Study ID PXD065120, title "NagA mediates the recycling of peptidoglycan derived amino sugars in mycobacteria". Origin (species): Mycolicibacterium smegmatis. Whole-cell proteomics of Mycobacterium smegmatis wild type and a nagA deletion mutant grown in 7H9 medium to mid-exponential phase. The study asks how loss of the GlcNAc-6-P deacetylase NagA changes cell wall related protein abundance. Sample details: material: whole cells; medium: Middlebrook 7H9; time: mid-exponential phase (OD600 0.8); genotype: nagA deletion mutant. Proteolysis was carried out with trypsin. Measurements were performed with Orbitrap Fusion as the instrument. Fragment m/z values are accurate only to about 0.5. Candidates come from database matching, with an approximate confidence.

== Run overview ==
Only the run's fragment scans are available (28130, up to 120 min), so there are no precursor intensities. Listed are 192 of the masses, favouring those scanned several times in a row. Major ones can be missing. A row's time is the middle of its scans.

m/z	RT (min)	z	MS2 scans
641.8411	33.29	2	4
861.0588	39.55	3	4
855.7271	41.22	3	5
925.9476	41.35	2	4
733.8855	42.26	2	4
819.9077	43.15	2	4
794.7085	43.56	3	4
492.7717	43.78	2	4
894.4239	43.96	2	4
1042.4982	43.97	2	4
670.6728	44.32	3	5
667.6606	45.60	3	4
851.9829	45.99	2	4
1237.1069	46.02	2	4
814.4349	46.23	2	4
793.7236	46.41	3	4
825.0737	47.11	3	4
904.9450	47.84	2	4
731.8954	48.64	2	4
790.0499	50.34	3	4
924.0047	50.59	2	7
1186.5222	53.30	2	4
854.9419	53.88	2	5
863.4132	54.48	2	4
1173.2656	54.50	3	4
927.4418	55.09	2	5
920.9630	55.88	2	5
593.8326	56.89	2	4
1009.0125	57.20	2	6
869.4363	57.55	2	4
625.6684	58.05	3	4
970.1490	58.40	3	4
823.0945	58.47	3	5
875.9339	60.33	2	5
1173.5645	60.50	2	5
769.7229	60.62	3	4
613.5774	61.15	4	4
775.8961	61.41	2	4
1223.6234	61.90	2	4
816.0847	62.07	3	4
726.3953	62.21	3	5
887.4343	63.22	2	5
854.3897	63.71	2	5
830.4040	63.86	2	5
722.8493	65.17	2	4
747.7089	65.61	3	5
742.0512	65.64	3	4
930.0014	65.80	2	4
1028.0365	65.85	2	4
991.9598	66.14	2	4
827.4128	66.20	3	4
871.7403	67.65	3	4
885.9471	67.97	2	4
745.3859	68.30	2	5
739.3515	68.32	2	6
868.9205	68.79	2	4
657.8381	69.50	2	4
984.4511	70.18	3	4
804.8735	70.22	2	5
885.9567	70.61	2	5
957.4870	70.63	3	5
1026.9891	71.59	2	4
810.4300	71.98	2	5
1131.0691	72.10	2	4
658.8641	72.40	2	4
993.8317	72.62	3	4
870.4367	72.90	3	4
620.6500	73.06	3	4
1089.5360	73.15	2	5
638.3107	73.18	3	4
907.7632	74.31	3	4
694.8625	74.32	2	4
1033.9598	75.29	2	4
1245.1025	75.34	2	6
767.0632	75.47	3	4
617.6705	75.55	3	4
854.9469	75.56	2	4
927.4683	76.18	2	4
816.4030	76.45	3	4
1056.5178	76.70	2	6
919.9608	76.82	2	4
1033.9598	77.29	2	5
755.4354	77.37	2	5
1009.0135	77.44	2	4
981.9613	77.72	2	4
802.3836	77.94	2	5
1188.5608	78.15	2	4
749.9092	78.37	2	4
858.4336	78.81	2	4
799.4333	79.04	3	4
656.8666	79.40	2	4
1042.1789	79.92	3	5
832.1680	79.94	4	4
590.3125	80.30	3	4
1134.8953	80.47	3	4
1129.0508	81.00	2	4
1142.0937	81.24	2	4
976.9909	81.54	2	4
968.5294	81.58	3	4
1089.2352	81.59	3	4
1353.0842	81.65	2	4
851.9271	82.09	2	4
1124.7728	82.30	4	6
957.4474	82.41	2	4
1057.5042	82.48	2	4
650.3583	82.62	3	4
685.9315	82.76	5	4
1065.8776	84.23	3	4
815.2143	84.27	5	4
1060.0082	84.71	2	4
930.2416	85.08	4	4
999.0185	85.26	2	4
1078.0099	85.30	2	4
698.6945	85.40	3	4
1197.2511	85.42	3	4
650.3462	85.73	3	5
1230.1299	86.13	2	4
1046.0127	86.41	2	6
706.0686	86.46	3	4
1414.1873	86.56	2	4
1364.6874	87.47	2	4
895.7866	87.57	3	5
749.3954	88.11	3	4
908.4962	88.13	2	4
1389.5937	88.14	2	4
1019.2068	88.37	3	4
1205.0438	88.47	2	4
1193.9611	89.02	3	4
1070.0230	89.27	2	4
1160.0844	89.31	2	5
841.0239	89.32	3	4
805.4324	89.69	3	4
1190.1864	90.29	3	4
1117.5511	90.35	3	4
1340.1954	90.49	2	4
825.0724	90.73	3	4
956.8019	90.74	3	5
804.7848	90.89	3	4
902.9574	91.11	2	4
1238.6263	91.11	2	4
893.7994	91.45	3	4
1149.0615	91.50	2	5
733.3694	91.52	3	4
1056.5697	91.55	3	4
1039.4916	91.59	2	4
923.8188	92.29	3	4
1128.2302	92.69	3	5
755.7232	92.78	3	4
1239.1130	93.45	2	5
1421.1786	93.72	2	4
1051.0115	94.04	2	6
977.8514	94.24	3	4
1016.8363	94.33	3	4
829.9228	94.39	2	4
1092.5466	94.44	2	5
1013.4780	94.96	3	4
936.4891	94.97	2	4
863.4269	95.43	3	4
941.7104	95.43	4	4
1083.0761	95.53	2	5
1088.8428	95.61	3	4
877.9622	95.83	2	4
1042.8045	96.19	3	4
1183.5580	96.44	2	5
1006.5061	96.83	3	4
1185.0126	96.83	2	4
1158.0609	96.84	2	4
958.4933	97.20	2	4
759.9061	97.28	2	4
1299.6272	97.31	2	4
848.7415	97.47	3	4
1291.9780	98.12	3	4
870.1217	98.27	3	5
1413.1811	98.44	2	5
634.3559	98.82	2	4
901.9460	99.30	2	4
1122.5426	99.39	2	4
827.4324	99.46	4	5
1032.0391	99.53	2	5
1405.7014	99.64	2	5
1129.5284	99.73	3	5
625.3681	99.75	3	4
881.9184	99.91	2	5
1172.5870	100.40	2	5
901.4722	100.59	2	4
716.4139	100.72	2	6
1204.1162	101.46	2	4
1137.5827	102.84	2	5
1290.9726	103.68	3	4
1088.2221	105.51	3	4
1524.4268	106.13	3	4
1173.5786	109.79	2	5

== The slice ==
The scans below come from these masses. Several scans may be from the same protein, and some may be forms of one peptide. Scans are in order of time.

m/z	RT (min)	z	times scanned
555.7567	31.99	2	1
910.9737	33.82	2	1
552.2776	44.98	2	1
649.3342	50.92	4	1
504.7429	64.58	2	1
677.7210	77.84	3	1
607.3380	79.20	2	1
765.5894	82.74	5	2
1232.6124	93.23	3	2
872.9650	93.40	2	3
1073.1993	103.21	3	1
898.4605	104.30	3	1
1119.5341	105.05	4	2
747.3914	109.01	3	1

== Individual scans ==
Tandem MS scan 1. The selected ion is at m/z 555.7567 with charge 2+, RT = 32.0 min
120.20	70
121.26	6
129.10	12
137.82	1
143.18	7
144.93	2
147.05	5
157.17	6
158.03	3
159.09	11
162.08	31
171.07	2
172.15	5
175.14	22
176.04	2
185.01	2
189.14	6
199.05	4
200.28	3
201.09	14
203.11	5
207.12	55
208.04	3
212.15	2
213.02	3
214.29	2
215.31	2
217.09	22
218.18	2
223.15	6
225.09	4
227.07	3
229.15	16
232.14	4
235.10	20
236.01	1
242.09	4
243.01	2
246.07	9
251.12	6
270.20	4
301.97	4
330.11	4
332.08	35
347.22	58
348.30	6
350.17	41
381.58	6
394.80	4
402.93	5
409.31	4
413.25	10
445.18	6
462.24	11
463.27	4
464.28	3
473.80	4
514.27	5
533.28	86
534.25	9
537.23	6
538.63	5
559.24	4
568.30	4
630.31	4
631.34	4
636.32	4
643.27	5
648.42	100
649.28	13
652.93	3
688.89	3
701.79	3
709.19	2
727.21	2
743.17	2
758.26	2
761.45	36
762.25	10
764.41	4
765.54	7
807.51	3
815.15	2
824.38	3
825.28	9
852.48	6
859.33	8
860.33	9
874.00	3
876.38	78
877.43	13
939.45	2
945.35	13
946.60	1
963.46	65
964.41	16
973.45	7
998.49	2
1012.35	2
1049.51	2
Possible peptides:
#1 FSDLDADTAR (0.99)
Ion assignments:
y6: 648.42
y5: 533.28
y8: 876.38
y9: 963.46
y3: 347.22
a2: 207.12
b3: 350.17
y7: 761.45
b3-H2O: 332.08
b2-H2O: 217.09
y1: 175.14
b2: 235.10
y2-NH3: 229.15
y9 isotope: 964.41
y9-H2O: 945.35
y8 isotope: 877.43
y4: 462.24
y2: 246.07
y5 isotope: 534.25
y1-H2O: 157.17
b4: 463.27
b7: 764.41
y6-H2O: 630.31

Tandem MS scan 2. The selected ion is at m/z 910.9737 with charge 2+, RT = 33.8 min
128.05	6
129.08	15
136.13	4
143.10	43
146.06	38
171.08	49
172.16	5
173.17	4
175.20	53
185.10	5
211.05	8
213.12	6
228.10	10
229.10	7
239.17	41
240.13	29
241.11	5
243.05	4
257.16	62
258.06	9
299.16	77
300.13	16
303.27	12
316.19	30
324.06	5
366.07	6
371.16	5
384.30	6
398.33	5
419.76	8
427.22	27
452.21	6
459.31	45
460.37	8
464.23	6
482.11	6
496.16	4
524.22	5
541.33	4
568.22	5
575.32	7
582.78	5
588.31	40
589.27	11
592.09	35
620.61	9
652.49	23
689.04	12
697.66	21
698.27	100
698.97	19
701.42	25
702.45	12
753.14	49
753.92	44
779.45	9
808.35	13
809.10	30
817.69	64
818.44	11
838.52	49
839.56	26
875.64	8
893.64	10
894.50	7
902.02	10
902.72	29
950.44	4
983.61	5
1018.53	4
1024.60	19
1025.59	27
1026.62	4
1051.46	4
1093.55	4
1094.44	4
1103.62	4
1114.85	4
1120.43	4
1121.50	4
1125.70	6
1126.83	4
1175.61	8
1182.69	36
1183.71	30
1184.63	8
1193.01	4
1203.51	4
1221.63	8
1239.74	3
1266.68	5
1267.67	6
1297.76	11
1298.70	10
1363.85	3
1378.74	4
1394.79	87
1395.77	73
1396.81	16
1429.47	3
Possible peptides:
#1 AVQQPDGTWHIEGVKR (0.99)
Ion assignments:
y12++: 698.27
y12: 1394.79
b3: 299.16
y12 isotope: 1395.77
y1: 175.20
b2: 171.08
y7: 838.52
y4: 459.31
a2: 143.10
y5: 588.31
y10: 1182.69
y10++: 592.09
y10 isotope: 1183.71
b4: 427.22
y7 isotope: 839.56
y6: 701.42
y8: 1024.60
y12-H2O++: 689.04
y6 isotope: 702.45
y2: 303.27
y5 isotope: 589.27
y11: 1297.76
y11 isotope: 1298.70
precursor-H2O++: 902.02
b8-H2O: 779.45
y15++: 875.64
y4 isotope: 460.37
y3-H2O: 384.30
y9: 1125.70
b5: 524.22
b9: 983.61
b10: 1120.43
y9 isotope: 1126.83
b10-NH3: 1103.62

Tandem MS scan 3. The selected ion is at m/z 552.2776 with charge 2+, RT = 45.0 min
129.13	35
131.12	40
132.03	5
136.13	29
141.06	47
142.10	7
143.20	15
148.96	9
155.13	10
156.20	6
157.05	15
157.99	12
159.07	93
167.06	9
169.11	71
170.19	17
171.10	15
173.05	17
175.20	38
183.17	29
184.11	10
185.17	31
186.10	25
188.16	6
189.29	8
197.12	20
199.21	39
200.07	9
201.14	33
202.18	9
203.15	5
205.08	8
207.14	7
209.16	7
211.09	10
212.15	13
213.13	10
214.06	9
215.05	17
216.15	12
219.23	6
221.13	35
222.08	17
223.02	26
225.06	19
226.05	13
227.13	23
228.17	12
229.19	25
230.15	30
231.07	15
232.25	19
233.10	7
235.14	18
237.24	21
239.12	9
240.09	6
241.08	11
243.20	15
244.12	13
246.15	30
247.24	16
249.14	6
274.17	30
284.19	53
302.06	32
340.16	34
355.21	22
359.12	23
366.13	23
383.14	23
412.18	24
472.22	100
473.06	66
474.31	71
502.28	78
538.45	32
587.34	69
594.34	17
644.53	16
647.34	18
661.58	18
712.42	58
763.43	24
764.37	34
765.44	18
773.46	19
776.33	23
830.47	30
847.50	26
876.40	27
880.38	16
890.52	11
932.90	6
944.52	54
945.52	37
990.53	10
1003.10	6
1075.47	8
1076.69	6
Possible peptides:
#1 SADGWITTPR (0.99)
Ion assignments:
y4: 474.31
y5: 587.34
b2-H2O: 141.06
a2: 131.12
y1: 175.20
y8: 945.52
y7: 830.47
b3: 274.17
a3: 246.15
y3-H2O: 355.21
y6: 773.46

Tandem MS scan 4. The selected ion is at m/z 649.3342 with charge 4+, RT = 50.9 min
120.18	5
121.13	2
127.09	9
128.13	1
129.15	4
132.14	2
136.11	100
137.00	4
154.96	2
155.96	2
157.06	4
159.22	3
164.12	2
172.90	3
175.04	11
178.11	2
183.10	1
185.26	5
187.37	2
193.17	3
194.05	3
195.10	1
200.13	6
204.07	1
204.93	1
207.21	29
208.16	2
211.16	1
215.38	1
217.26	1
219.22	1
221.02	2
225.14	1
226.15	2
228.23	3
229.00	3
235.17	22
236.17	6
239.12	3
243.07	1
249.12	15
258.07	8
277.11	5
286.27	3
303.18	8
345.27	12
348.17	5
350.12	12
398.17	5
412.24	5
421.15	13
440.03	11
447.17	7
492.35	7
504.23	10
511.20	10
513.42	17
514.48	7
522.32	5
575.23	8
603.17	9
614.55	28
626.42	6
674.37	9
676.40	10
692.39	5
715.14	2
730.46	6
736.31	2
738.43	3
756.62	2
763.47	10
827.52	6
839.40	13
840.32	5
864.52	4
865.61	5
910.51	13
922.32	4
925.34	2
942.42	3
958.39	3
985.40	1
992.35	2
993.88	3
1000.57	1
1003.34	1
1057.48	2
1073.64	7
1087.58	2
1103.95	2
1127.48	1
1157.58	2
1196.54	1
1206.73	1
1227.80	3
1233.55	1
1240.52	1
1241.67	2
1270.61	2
Possible peptides:
#1 LADDHGFTTFYVPEHTHIPIKR (0.99)
Ion assignments:
Imm-Y: 136.11
y10++: 614.55
y4: 513.42
b8-H2O: 839.40
y1: 175.04
y6: 763.47
y2: 303.18
y4 isotope: 514.48
y5: 626.42
Imm-F: 120.18
b8-H2O isotope: 840.32
b2: 185.26
y7: 864.52
b9: 958.39
y10: 1227.80

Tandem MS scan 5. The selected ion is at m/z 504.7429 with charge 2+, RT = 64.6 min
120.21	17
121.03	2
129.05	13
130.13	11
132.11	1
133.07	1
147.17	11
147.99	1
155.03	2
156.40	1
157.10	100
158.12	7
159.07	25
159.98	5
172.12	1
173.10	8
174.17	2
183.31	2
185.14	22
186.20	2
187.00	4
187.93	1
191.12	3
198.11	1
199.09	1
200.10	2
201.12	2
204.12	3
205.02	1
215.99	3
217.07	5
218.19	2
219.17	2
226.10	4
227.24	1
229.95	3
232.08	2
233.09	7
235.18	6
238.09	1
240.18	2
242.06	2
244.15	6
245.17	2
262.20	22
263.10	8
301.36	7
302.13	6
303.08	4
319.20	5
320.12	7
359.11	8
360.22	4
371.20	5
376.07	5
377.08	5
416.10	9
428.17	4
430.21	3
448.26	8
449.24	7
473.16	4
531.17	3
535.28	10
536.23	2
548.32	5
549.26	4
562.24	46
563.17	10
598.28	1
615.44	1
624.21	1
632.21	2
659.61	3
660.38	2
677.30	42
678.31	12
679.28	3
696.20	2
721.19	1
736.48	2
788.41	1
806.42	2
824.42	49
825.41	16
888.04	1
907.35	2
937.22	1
Possible peptides:
#1 ALFDGGWDK (0.99)
Ion assignments:
a2: 157.10
y7: 824.42
y5: 562.24
y6: 677.30
Imm-W: 159.07
b2: 185.14
y2: 262.20
Imm-F: 120.21
y7 isotope: 825.41
y1-H2O: 129.05
y6 isotope: 678.31
y1: 147.17
y5 isotope: 563.17
y3: 448.26

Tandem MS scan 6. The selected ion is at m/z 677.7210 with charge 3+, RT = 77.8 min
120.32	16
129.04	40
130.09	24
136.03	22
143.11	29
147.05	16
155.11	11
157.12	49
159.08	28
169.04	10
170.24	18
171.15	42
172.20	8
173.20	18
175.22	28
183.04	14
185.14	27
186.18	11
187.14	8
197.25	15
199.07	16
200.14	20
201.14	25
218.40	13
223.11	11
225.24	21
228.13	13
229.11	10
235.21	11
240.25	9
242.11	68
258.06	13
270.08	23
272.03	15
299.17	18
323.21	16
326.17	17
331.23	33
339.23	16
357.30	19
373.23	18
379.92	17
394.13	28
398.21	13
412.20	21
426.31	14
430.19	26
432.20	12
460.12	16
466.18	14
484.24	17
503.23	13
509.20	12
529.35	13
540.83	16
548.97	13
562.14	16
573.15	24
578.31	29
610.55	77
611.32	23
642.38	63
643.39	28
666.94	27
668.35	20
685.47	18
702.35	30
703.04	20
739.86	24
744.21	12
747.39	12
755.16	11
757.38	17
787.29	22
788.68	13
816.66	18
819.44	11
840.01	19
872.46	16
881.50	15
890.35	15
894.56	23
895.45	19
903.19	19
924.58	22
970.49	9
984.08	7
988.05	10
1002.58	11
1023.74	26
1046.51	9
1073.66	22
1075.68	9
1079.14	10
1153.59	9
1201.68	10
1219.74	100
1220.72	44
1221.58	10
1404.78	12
Possible peptides:
#1 VGLSTAVALPVEHDPITLAK (0.99)
Ion assignments:
y11: 1219.74
y11++: 610.55
a3: 242.11
y6: 642.38
b2: 157.12
y11 isotope: 1220.72
a2 or y1-H2O: 129.04
y3: 331.23
y13++: 702.35
y6 isotope: 643.39
y12++: 666.94
y9: 1023.74
y2-NH3: 201.14
b3: 270.08
y8: 894.56
y2-H2O: 200.14
b4: 357.30
y7: 757.38
y1: 147.05
y10++: 562.14
b4-H2O: 339.23
y17++: 881.50
b6: 529.35
y4: 432.20
b15++: 744.21

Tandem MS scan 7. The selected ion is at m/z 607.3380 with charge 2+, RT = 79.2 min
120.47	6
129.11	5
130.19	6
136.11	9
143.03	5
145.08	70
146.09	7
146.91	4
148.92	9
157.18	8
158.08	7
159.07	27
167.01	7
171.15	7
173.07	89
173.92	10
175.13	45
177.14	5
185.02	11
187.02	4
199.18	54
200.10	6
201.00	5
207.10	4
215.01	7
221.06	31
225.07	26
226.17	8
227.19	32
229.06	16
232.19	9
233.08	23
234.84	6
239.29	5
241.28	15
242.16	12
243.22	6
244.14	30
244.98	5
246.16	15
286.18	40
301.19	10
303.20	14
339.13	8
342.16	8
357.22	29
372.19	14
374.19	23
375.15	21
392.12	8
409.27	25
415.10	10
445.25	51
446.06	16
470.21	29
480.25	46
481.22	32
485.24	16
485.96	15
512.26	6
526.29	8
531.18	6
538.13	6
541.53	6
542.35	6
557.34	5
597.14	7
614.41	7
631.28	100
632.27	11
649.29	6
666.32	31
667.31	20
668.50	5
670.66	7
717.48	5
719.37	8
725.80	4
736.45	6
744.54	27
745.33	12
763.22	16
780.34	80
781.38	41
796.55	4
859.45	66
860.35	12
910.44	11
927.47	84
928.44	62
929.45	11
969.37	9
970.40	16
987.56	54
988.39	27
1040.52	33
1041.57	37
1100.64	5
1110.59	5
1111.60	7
Possible peptides:
#1 LLQDIWAAAGR (0.99)
Ion assignments:
y6: 631.28
y8: 859.45
a2: 199.18
y9: 987.56
y5: 445.25
y1: 175.13
y3-NH3: 286.18
b2: 227.19
y4-NH3: 357.22
b4: 470.21
Imm-W: 159.07
y9 isotope: 988.39
y7: 744.54
y4: 374.19
y5 isotope: 446.06
y3: 303.20
y8 isotope: 860.35
y6 isotope: 632.27
y2: 232.19
y1-H2O: 157.18
y6-NH3: 614.41
y10: 1100.64

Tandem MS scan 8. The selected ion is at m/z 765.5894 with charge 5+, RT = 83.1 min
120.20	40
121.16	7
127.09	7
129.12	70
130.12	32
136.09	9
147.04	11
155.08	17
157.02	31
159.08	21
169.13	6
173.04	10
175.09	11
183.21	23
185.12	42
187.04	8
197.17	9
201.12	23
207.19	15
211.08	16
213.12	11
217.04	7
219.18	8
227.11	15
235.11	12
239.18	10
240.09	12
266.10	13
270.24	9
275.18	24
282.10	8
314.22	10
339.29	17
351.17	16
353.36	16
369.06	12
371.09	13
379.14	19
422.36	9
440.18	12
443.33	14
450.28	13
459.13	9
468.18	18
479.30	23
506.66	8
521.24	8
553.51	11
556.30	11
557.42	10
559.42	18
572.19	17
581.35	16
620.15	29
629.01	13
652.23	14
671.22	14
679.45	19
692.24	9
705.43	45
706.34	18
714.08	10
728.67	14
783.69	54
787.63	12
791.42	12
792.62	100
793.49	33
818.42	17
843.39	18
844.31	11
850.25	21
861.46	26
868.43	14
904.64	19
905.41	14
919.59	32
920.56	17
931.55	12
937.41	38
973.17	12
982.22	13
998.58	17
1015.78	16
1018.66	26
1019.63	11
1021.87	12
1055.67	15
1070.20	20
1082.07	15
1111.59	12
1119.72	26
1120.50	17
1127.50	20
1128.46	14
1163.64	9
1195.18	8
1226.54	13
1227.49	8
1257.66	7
Possible peptides:
#1 LAEGPIAESFVEGDRNPPVFDPETHTVTLPEGFKK (0.99)
Ion assignments:
y14++: 792.62
y1-H2O: 129.12
y6: 705.43
b2: 185.12
Imm-F: 120.20
y25+++: 937.41
y8: 919.59
a2: 157.02
y10: 1119.72
y9: 1018.66
y2: 275.18
y4: 479.30
y19++: 1070.20
y12++: 679.45
y6 isotope: 706.34
b5: 468.18
b16++: 843.39
y8 isotope: 920.56
y7: 818.42
b6: 581.35
b9: 868.43
b5-H2O: 450.28
y11++: 629.01
y17++: 973.17
y9 isotope: 1019.63
y1: 147.04
b3: 314.22
y3: 422.36

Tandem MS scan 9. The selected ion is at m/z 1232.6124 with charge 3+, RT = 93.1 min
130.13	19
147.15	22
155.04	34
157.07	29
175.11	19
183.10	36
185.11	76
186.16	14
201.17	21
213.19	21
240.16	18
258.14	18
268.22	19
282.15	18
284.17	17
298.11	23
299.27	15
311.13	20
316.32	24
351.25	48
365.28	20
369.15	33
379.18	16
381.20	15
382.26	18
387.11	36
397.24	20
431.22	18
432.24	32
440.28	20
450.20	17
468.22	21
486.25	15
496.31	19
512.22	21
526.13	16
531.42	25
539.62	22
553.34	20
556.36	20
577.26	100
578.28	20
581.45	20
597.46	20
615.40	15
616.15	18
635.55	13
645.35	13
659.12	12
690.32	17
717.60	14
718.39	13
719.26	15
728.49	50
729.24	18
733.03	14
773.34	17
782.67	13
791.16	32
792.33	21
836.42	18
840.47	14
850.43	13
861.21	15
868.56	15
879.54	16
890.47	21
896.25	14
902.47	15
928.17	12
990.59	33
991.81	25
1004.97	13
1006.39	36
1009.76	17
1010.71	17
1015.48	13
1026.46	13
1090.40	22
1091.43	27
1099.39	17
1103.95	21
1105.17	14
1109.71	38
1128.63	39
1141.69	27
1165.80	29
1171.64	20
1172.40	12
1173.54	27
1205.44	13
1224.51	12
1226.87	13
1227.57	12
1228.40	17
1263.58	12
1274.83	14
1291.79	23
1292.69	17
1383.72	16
Relative to scan 8, the neutral mass is about 128.10 Da lighter. The peaks in common include that scan's b2, b5 and y1. Shifted by that mass, divided by the ion's charge: that scan's y4 to 351.25 (y3 here), y6 to 577.26 (y5 here), y7 to 690.32 (y6 here), y9 to 890.47 (y8 here), y14++ to 728.49 (y13++ here).
Possible peptides:
#1 LAEGPIAESFVEGDRNPPVFDPETHTVTLPEGFK (0.99)
Ion assignments:
y5: 577.26
b2: 185.11
y13++: 728.49
y3: 351.25
y10: 1128.63
y18++: 1006.39
y23++: 1291.79
y1: 147.15
y8: 890.47
b5: 468.22
a6: 553.34
a5: 440.28
y5 isotope: 578.28
y9++: 496.31
y1-NH3: 130.13
b5-H2O: 450.20
y6: 690.32
a9: 840.47
b10: 1015.48
b9-H2O: 850.43
y22++: 1227.57

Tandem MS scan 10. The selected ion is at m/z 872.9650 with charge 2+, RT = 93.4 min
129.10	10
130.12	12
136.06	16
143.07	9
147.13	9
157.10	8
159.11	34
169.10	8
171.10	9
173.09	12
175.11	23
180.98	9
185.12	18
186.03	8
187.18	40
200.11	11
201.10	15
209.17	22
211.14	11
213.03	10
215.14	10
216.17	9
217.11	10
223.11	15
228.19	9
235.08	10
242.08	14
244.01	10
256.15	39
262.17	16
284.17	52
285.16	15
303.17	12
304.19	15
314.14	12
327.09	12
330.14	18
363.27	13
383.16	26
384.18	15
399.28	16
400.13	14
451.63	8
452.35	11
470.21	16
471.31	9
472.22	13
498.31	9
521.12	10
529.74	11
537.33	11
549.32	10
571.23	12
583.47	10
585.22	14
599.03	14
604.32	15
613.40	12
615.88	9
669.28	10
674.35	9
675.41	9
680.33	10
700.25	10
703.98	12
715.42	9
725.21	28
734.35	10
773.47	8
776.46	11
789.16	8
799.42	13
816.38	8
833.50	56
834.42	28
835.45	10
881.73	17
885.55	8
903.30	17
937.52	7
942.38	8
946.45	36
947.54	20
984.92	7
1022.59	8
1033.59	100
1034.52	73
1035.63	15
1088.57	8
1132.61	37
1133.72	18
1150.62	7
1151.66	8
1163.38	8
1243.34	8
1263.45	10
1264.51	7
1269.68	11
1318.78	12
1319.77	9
Possible peptides:
#1 TLDPWVSLGTAAAVTSR (0.99)
Ion assignments:
y11: 1033.59
y11 isotope: 1034.52
y9: 833.50
a2: 187.18
y12: 1132.61
y10: 946.45
Imm-W: 159.11
y9 isotope: 834.42
y1: 175.11
y10 isotope: 947.54
y12 isotope: 1133.72
b3: 330.14
y2: 262.17
a4: 399.28
y6: 604.32
a5: 585.22
y3: 363.27
b7: 799.42
b5: 613.40
y13: 1318.78
y8: 776.46
b2: 215.14
y13 isotope: 1319.77
y7: 675.41
y9-NH3: 816.38
y1-H2O: 157.10

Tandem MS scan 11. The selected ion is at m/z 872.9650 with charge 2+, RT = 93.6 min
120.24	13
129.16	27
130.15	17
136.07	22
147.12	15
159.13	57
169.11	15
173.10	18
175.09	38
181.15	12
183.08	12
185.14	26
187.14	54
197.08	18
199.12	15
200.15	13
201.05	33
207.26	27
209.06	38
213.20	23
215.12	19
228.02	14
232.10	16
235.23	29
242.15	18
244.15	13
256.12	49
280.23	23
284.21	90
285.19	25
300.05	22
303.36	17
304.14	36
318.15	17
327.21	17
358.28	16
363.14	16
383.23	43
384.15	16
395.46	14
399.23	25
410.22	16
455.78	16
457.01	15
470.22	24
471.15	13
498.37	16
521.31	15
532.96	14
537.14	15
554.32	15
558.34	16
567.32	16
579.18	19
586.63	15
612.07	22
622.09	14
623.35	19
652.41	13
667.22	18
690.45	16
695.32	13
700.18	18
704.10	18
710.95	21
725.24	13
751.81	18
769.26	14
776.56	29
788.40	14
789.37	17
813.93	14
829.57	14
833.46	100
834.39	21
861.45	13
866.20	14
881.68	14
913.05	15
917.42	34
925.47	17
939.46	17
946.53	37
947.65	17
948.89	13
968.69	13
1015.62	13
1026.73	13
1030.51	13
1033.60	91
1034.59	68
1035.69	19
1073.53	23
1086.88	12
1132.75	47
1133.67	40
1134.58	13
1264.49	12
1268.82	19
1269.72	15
The same precursor as scan 10 and at about the same time. Shared peaks include scan 10's b2, y1, y3, y8, y9, y10, y11 and y12.
Possible peptides:
#1 TLDPWVSLGTAAAVTSR (0.99)
Ion assignments:
y9: 833.46
y11: 1033.60
y11 isotope: 1034.59
Imm-W: 159.13
a2: 187.14
y12: 1132.75
y12 isotope: 1133.67
y1: 175.09
y10: 946.53
y8: 776.56
a4: 399.23
y9 isotope: 834.39
b2: 215.12
b2-H2O: 197.08
y10 isotope: 947.65
y3: 363.14
y11-H2O: 1015.62
y2-H2O: 244.15

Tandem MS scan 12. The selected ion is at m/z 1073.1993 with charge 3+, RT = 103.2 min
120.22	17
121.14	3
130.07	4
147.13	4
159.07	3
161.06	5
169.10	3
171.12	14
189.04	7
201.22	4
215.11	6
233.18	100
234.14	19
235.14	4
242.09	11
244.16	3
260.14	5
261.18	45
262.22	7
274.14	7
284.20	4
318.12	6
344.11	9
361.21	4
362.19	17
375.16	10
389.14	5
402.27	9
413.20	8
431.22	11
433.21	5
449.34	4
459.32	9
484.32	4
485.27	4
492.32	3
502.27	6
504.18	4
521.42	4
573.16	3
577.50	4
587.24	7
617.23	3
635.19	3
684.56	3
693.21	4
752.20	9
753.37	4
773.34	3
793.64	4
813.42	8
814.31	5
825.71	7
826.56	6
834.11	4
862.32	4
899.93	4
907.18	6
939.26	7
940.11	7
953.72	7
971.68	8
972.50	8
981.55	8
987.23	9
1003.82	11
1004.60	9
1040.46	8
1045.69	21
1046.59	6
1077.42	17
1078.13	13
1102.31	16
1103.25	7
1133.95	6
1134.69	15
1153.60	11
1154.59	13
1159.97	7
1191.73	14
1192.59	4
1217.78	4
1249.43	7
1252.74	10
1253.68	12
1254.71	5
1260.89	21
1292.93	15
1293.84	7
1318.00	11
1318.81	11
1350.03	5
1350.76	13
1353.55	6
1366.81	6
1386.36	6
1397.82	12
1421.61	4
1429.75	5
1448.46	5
Possible peptides:
#1 FITSADSDDLFENIM[+15.9949]HLVLARPEGAGPGTK (0.99)
Ion assignments:
a2: 233.18
b2: 261.18
y20++: 1077.42
b3: 362.19
y19++: 1003.82
y12: 1153.60
b4-H2O: 431.22
y13: 1252.74
y15++: 752.20
y5: 459.32
b3-H2O: 344.11
y4: 402.27
y9: 813.42
y11: 1040.46
y7: 587.24
b5-H2O: 502.27
y9 isotope: 814.31
b4: 449.34
y1-NH3: 130.07
y1: 147.13
b6-H2O: 617.23
b6: 635.19

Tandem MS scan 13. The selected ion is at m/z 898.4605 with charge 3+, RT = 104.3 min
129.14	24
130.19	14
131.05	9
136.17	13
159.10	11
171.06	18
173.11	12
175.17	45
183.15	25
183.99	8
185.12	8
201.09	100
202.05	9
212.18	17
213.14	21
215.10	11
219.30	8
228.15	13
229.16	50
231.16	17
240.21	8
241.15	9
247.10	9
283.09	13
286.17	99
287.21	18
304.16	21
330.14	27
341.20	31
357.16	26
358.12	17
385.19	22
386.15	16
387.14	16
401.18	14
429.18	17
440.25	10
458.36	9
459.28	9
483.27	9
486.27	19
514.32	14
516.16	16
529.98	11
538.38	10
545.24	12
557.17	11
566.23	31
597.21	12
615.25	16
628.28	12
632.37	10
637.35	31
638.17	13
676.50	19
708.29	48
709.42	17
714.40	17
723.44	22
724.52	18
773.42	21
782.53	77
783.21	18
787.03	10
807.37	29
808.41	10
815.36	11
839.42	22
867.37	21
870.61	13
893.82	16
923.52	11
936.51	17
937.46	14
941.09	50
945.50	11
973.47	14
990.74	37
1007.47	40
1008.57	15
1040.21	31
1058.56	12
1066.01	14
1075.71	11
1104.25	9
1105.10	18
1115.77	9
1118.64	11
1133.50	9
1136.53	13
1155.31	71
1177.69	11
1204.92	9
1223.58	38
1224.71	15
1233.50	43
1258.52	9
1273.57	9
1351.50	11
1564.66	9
Possible peptides:
#1 DLGVTEVVFGLPDKSEAEVAAYVER (0.99)
Ion assignments:
a2: 201.09
b3: 286.17
y14++: 782.53
y21++: 1155.31
b2: 229.16
y17++: 941.09
y6: 708.29
y1: 175.17
y23++: 1233.50
y9: 1007.47
y11: 1223.58
y18++: 990.74
y19++: 1040.21
y4: 566.23
y5: 637.35
y7: 807.37
a4: 357.16
y15++: 839.42
b4: 385.19
y16++: 867.37
y2: 304.16
y12++: 676.50
b5: 486.27
y8: 936.51
b7: 714.40
y6 isotope: 709.42
b6: 615.25
y9 isotope: 1008.57
y11 isotope: 1224.71
b17-H2O++: 870.61
Imm-Y: 136.17
y5 isotope: 638.17
y10: 1136.53
y7 isotope: 808.41
y22++: 1204.92

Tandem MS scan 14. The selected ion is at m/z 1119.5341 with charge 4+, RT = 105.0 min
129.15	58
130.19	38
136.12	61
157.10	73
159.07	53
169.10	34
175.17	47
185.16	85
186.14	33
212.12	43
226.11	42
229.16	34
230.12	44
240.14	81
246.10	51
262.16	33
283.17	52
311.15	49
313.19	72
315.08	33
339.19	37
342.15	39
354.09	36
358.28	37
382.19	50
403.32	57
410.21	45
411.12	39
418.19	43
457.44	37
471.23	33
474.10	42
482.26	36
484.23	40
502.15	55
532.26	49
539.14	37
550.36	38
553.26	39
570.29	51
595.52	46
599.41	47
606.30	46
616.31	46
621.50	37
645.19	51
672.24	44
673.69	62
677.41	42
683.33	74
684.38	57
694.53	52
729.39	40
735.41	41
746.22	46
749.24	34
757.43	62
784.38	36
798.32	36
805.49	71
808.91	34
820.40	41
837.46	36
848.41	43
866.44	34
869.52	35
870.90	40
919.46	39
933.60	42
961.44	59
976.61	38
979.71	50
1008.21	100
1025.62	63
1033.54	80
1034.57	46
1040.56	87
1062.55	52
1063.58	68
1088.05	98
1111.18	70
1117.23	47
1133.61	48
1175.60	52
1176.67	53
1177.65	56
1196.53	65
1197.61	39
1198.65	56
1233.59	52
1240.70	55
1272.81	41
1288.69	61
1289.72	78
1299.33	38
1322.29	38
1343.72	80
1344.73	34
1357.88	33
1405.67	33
Possible peptides:
#1 ALQWALIEHILGANPAAYM[+15.9949]YAM[+15.9949]GPGMSEIFYNNGTDEQKK (0.85)
#2 ALQWALIEHILGANPAAYM[+15.9949]YAMGPGM[+15.9949]SEIFYNNGTDEQKK (0.10)
Ion assignments for the first candidate:
b2: 185.16
y11: 1343.72
y9: 1033.54
b6: 683.33
a2: 157.10
b3: 313.19
y7: 805.49
y10: 1196.53
Imm-Y: 136.12
b11: 1288.69
y3: 403.32
y21++: 1198.65
Imm-W: 159.07
b10: 1175.60
b9: 1062.55
b5: 570.29
y4: 532.26
y20++: 1117.23
y9 isotope: 1034.57
y8: 919.46
y10 isotope: 1197.61
y11 isotope: 1344.73

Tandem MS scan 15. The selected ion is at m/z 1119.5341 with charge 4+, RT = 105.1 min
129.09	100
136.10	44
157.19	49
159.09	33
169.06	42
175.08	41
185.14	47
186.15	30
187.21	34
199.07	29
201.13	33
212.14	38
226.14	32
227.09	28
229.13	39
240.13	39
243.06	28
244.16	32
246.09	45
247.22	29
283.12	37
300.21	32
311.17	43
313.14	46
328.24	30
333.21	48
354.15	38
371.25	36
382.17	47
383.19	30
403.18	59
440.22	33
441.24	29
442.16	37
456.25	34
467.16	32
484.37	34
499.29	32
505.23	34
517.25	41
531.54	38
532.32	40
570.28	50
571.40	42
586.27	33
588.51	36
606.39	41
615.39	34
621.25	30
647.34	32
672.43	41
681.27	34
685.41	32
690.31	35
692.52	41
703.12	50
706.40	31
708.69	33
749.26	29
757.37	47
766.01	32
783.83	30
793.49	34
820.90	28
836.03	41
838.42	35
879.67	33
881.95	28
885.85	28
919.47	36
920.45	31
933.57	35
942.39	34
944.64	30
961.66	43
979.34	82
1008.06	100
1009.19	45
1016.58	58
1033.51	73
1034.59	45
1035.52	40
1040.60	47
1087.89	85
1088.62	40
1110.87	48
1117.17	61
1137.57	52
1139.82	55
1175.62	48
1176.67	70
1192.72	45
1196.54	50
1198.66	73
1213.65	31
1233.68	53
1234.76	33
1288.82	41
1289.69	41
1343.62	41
Same precursor as scan 14 and at about the same time. Shared peaks include that scan's y3, y4, y8, y9, y10, y11, y20++ and y21++.
Possible peptides:
#1 ALQWALIEHILGANPAAYM[+15.9949]YAM[+15.9949]GPGMSEIFYNNGTDEQKK (0.95)
Ion assignments:
y1-H2O: 129.09
y21++: 1198.66
y9: 1033.51
y20++: 1117.17
y3: 403.18
y10: 1196.54
b5: 570.28
b10: 1175.62
b2: 185.14
b3: 313.14
y9 isotope: 1034.59
Imm-Y: 136.10
y11: 1343.62
b11 isotope: 1289.69
b11: 1288.82
y4: 532.32
y8: 919.47
Imm-W: 159.09
b14++: 766.01
y5: 647.34
b4: 499.29
b17++: 885.85

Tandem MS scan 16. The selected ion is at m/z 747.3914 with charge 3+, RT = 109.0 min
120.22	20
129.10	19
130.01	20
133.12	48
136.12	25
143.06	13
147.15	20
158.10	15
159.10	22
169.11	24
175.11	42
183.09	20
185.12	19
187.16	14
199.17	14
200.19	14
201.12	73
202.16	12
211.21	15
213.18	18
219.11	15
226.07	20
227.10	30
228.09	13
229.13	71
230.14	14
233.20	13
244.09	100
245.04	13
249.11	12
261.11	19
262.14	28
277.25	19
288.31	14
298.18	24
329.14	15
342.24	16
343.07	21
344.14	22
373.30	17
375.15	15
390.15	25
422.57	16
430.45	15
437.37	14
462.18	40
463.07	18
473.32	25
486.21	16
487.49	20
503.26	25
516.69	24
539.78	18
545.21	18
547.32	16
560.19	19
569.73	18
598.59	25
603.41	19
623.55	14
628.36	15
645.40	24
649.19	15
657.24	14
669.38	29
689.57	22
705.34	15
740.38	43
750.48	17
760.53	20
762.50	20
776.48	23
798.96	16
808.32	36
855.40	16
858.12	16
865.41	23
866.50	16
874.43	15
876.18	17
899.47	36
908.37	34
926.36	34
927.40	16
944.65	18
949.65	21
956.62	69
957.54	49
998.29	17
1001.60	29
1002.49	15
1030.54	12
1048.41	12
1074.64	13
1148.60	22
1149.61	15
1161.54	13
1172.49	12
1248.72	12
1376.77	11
Possible peptides:
#1 DQVFNLFEVFGVDKVLGADK (0.99)
Ion assignments:
b2: 244.09
b16++: 926.36
b2-NH3: 227.10
y10: 1001.60
y2: 262.14
y4: 390.15
y5: 503.26
y11: 1148.60
y17++: 949.65
b3: 343.07
Imm-F: 120.22
y14++: 762.50
b2-H2O: 226.07
y1: 147.15
y1-H2O: 129.10
y9: 944.65
y16++: 876.18
y5-NH3: 486.21
y10 isotope: 1002.49
y11 isotope: 1149.61
y13: 1376.77

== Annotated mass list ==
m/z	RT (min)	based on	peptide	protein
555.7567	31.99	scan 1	FSDLDADTAR	fadE5
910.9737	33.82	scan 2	AVQQPDGTWHIEGVKR	fadE5
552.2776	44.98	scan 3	SADGWITTPR	Luciferase-like domain-containing protein (A0R3L9)
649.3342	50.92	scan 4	LADDHGFTTFYVPEHTHIPIKR	Luciferase-like domain-containing protein (A0R3L9)
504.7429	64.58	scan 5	ALFDGGWDK	fadE5
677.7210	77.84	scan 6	VGLSTAVALPVEHDPITLAK	Luciferase-like domain-containing protein (A0R3L9)
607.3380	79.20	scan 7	LLQDIWAAAGR	Luciferase-like domain-containing protein (A0R3L9)
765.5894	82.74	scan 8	LAEGPIAESFVEGDRNPPVFDPETHTVTLPEGFKK	fadE5
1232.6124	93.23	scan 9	LAEGPIAESFVEGDRNPPVFDPETHTVTLPEGFK	fadE5
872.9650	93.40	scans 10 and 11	TLDPWVSLGTAAAVTSR	Luciferase-like domain-containing protein (A0R3L9)
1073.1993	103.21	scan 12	FITSADSDDLFENIM[+15.9949]HLVLARPEGAGPGTK	fadE5
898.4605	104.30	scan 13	DLGVTEVVFGLPDKSEAEVAAYVER	Luciferase-like domain-containing protein (A0R3L9)
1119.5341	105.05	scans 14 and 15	ALQWALIEHILGANPAAYM[+15.9949]YAM[+15.9949]GPGMSEIFYNNGTDEQKK	fadE5
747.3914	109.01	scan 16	DQVFNLFEVFGVDKVLGADK	fadE5

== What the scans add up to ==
- Scans 1, 2, 5, 8, 9, 12, 14, 15 and 16: 8 peptides of Broad-specificity linear acyl-CoA dehydrogenase FadE5 (fadE5, Q3L887). These scans cover residues 10-39, 48-82, 86-94, 109-148 and 180-225 of its 611 residues.
- Scans 3, 4, 6, 7, 10, 11 and 13: 6 peptides of Luciferase-like domain-containing protein (MSMEG_5520, A0R3L9). These scans cover residues 22-43, 63-99, 197-206, 216-226 and 249-273 of its 282 residues.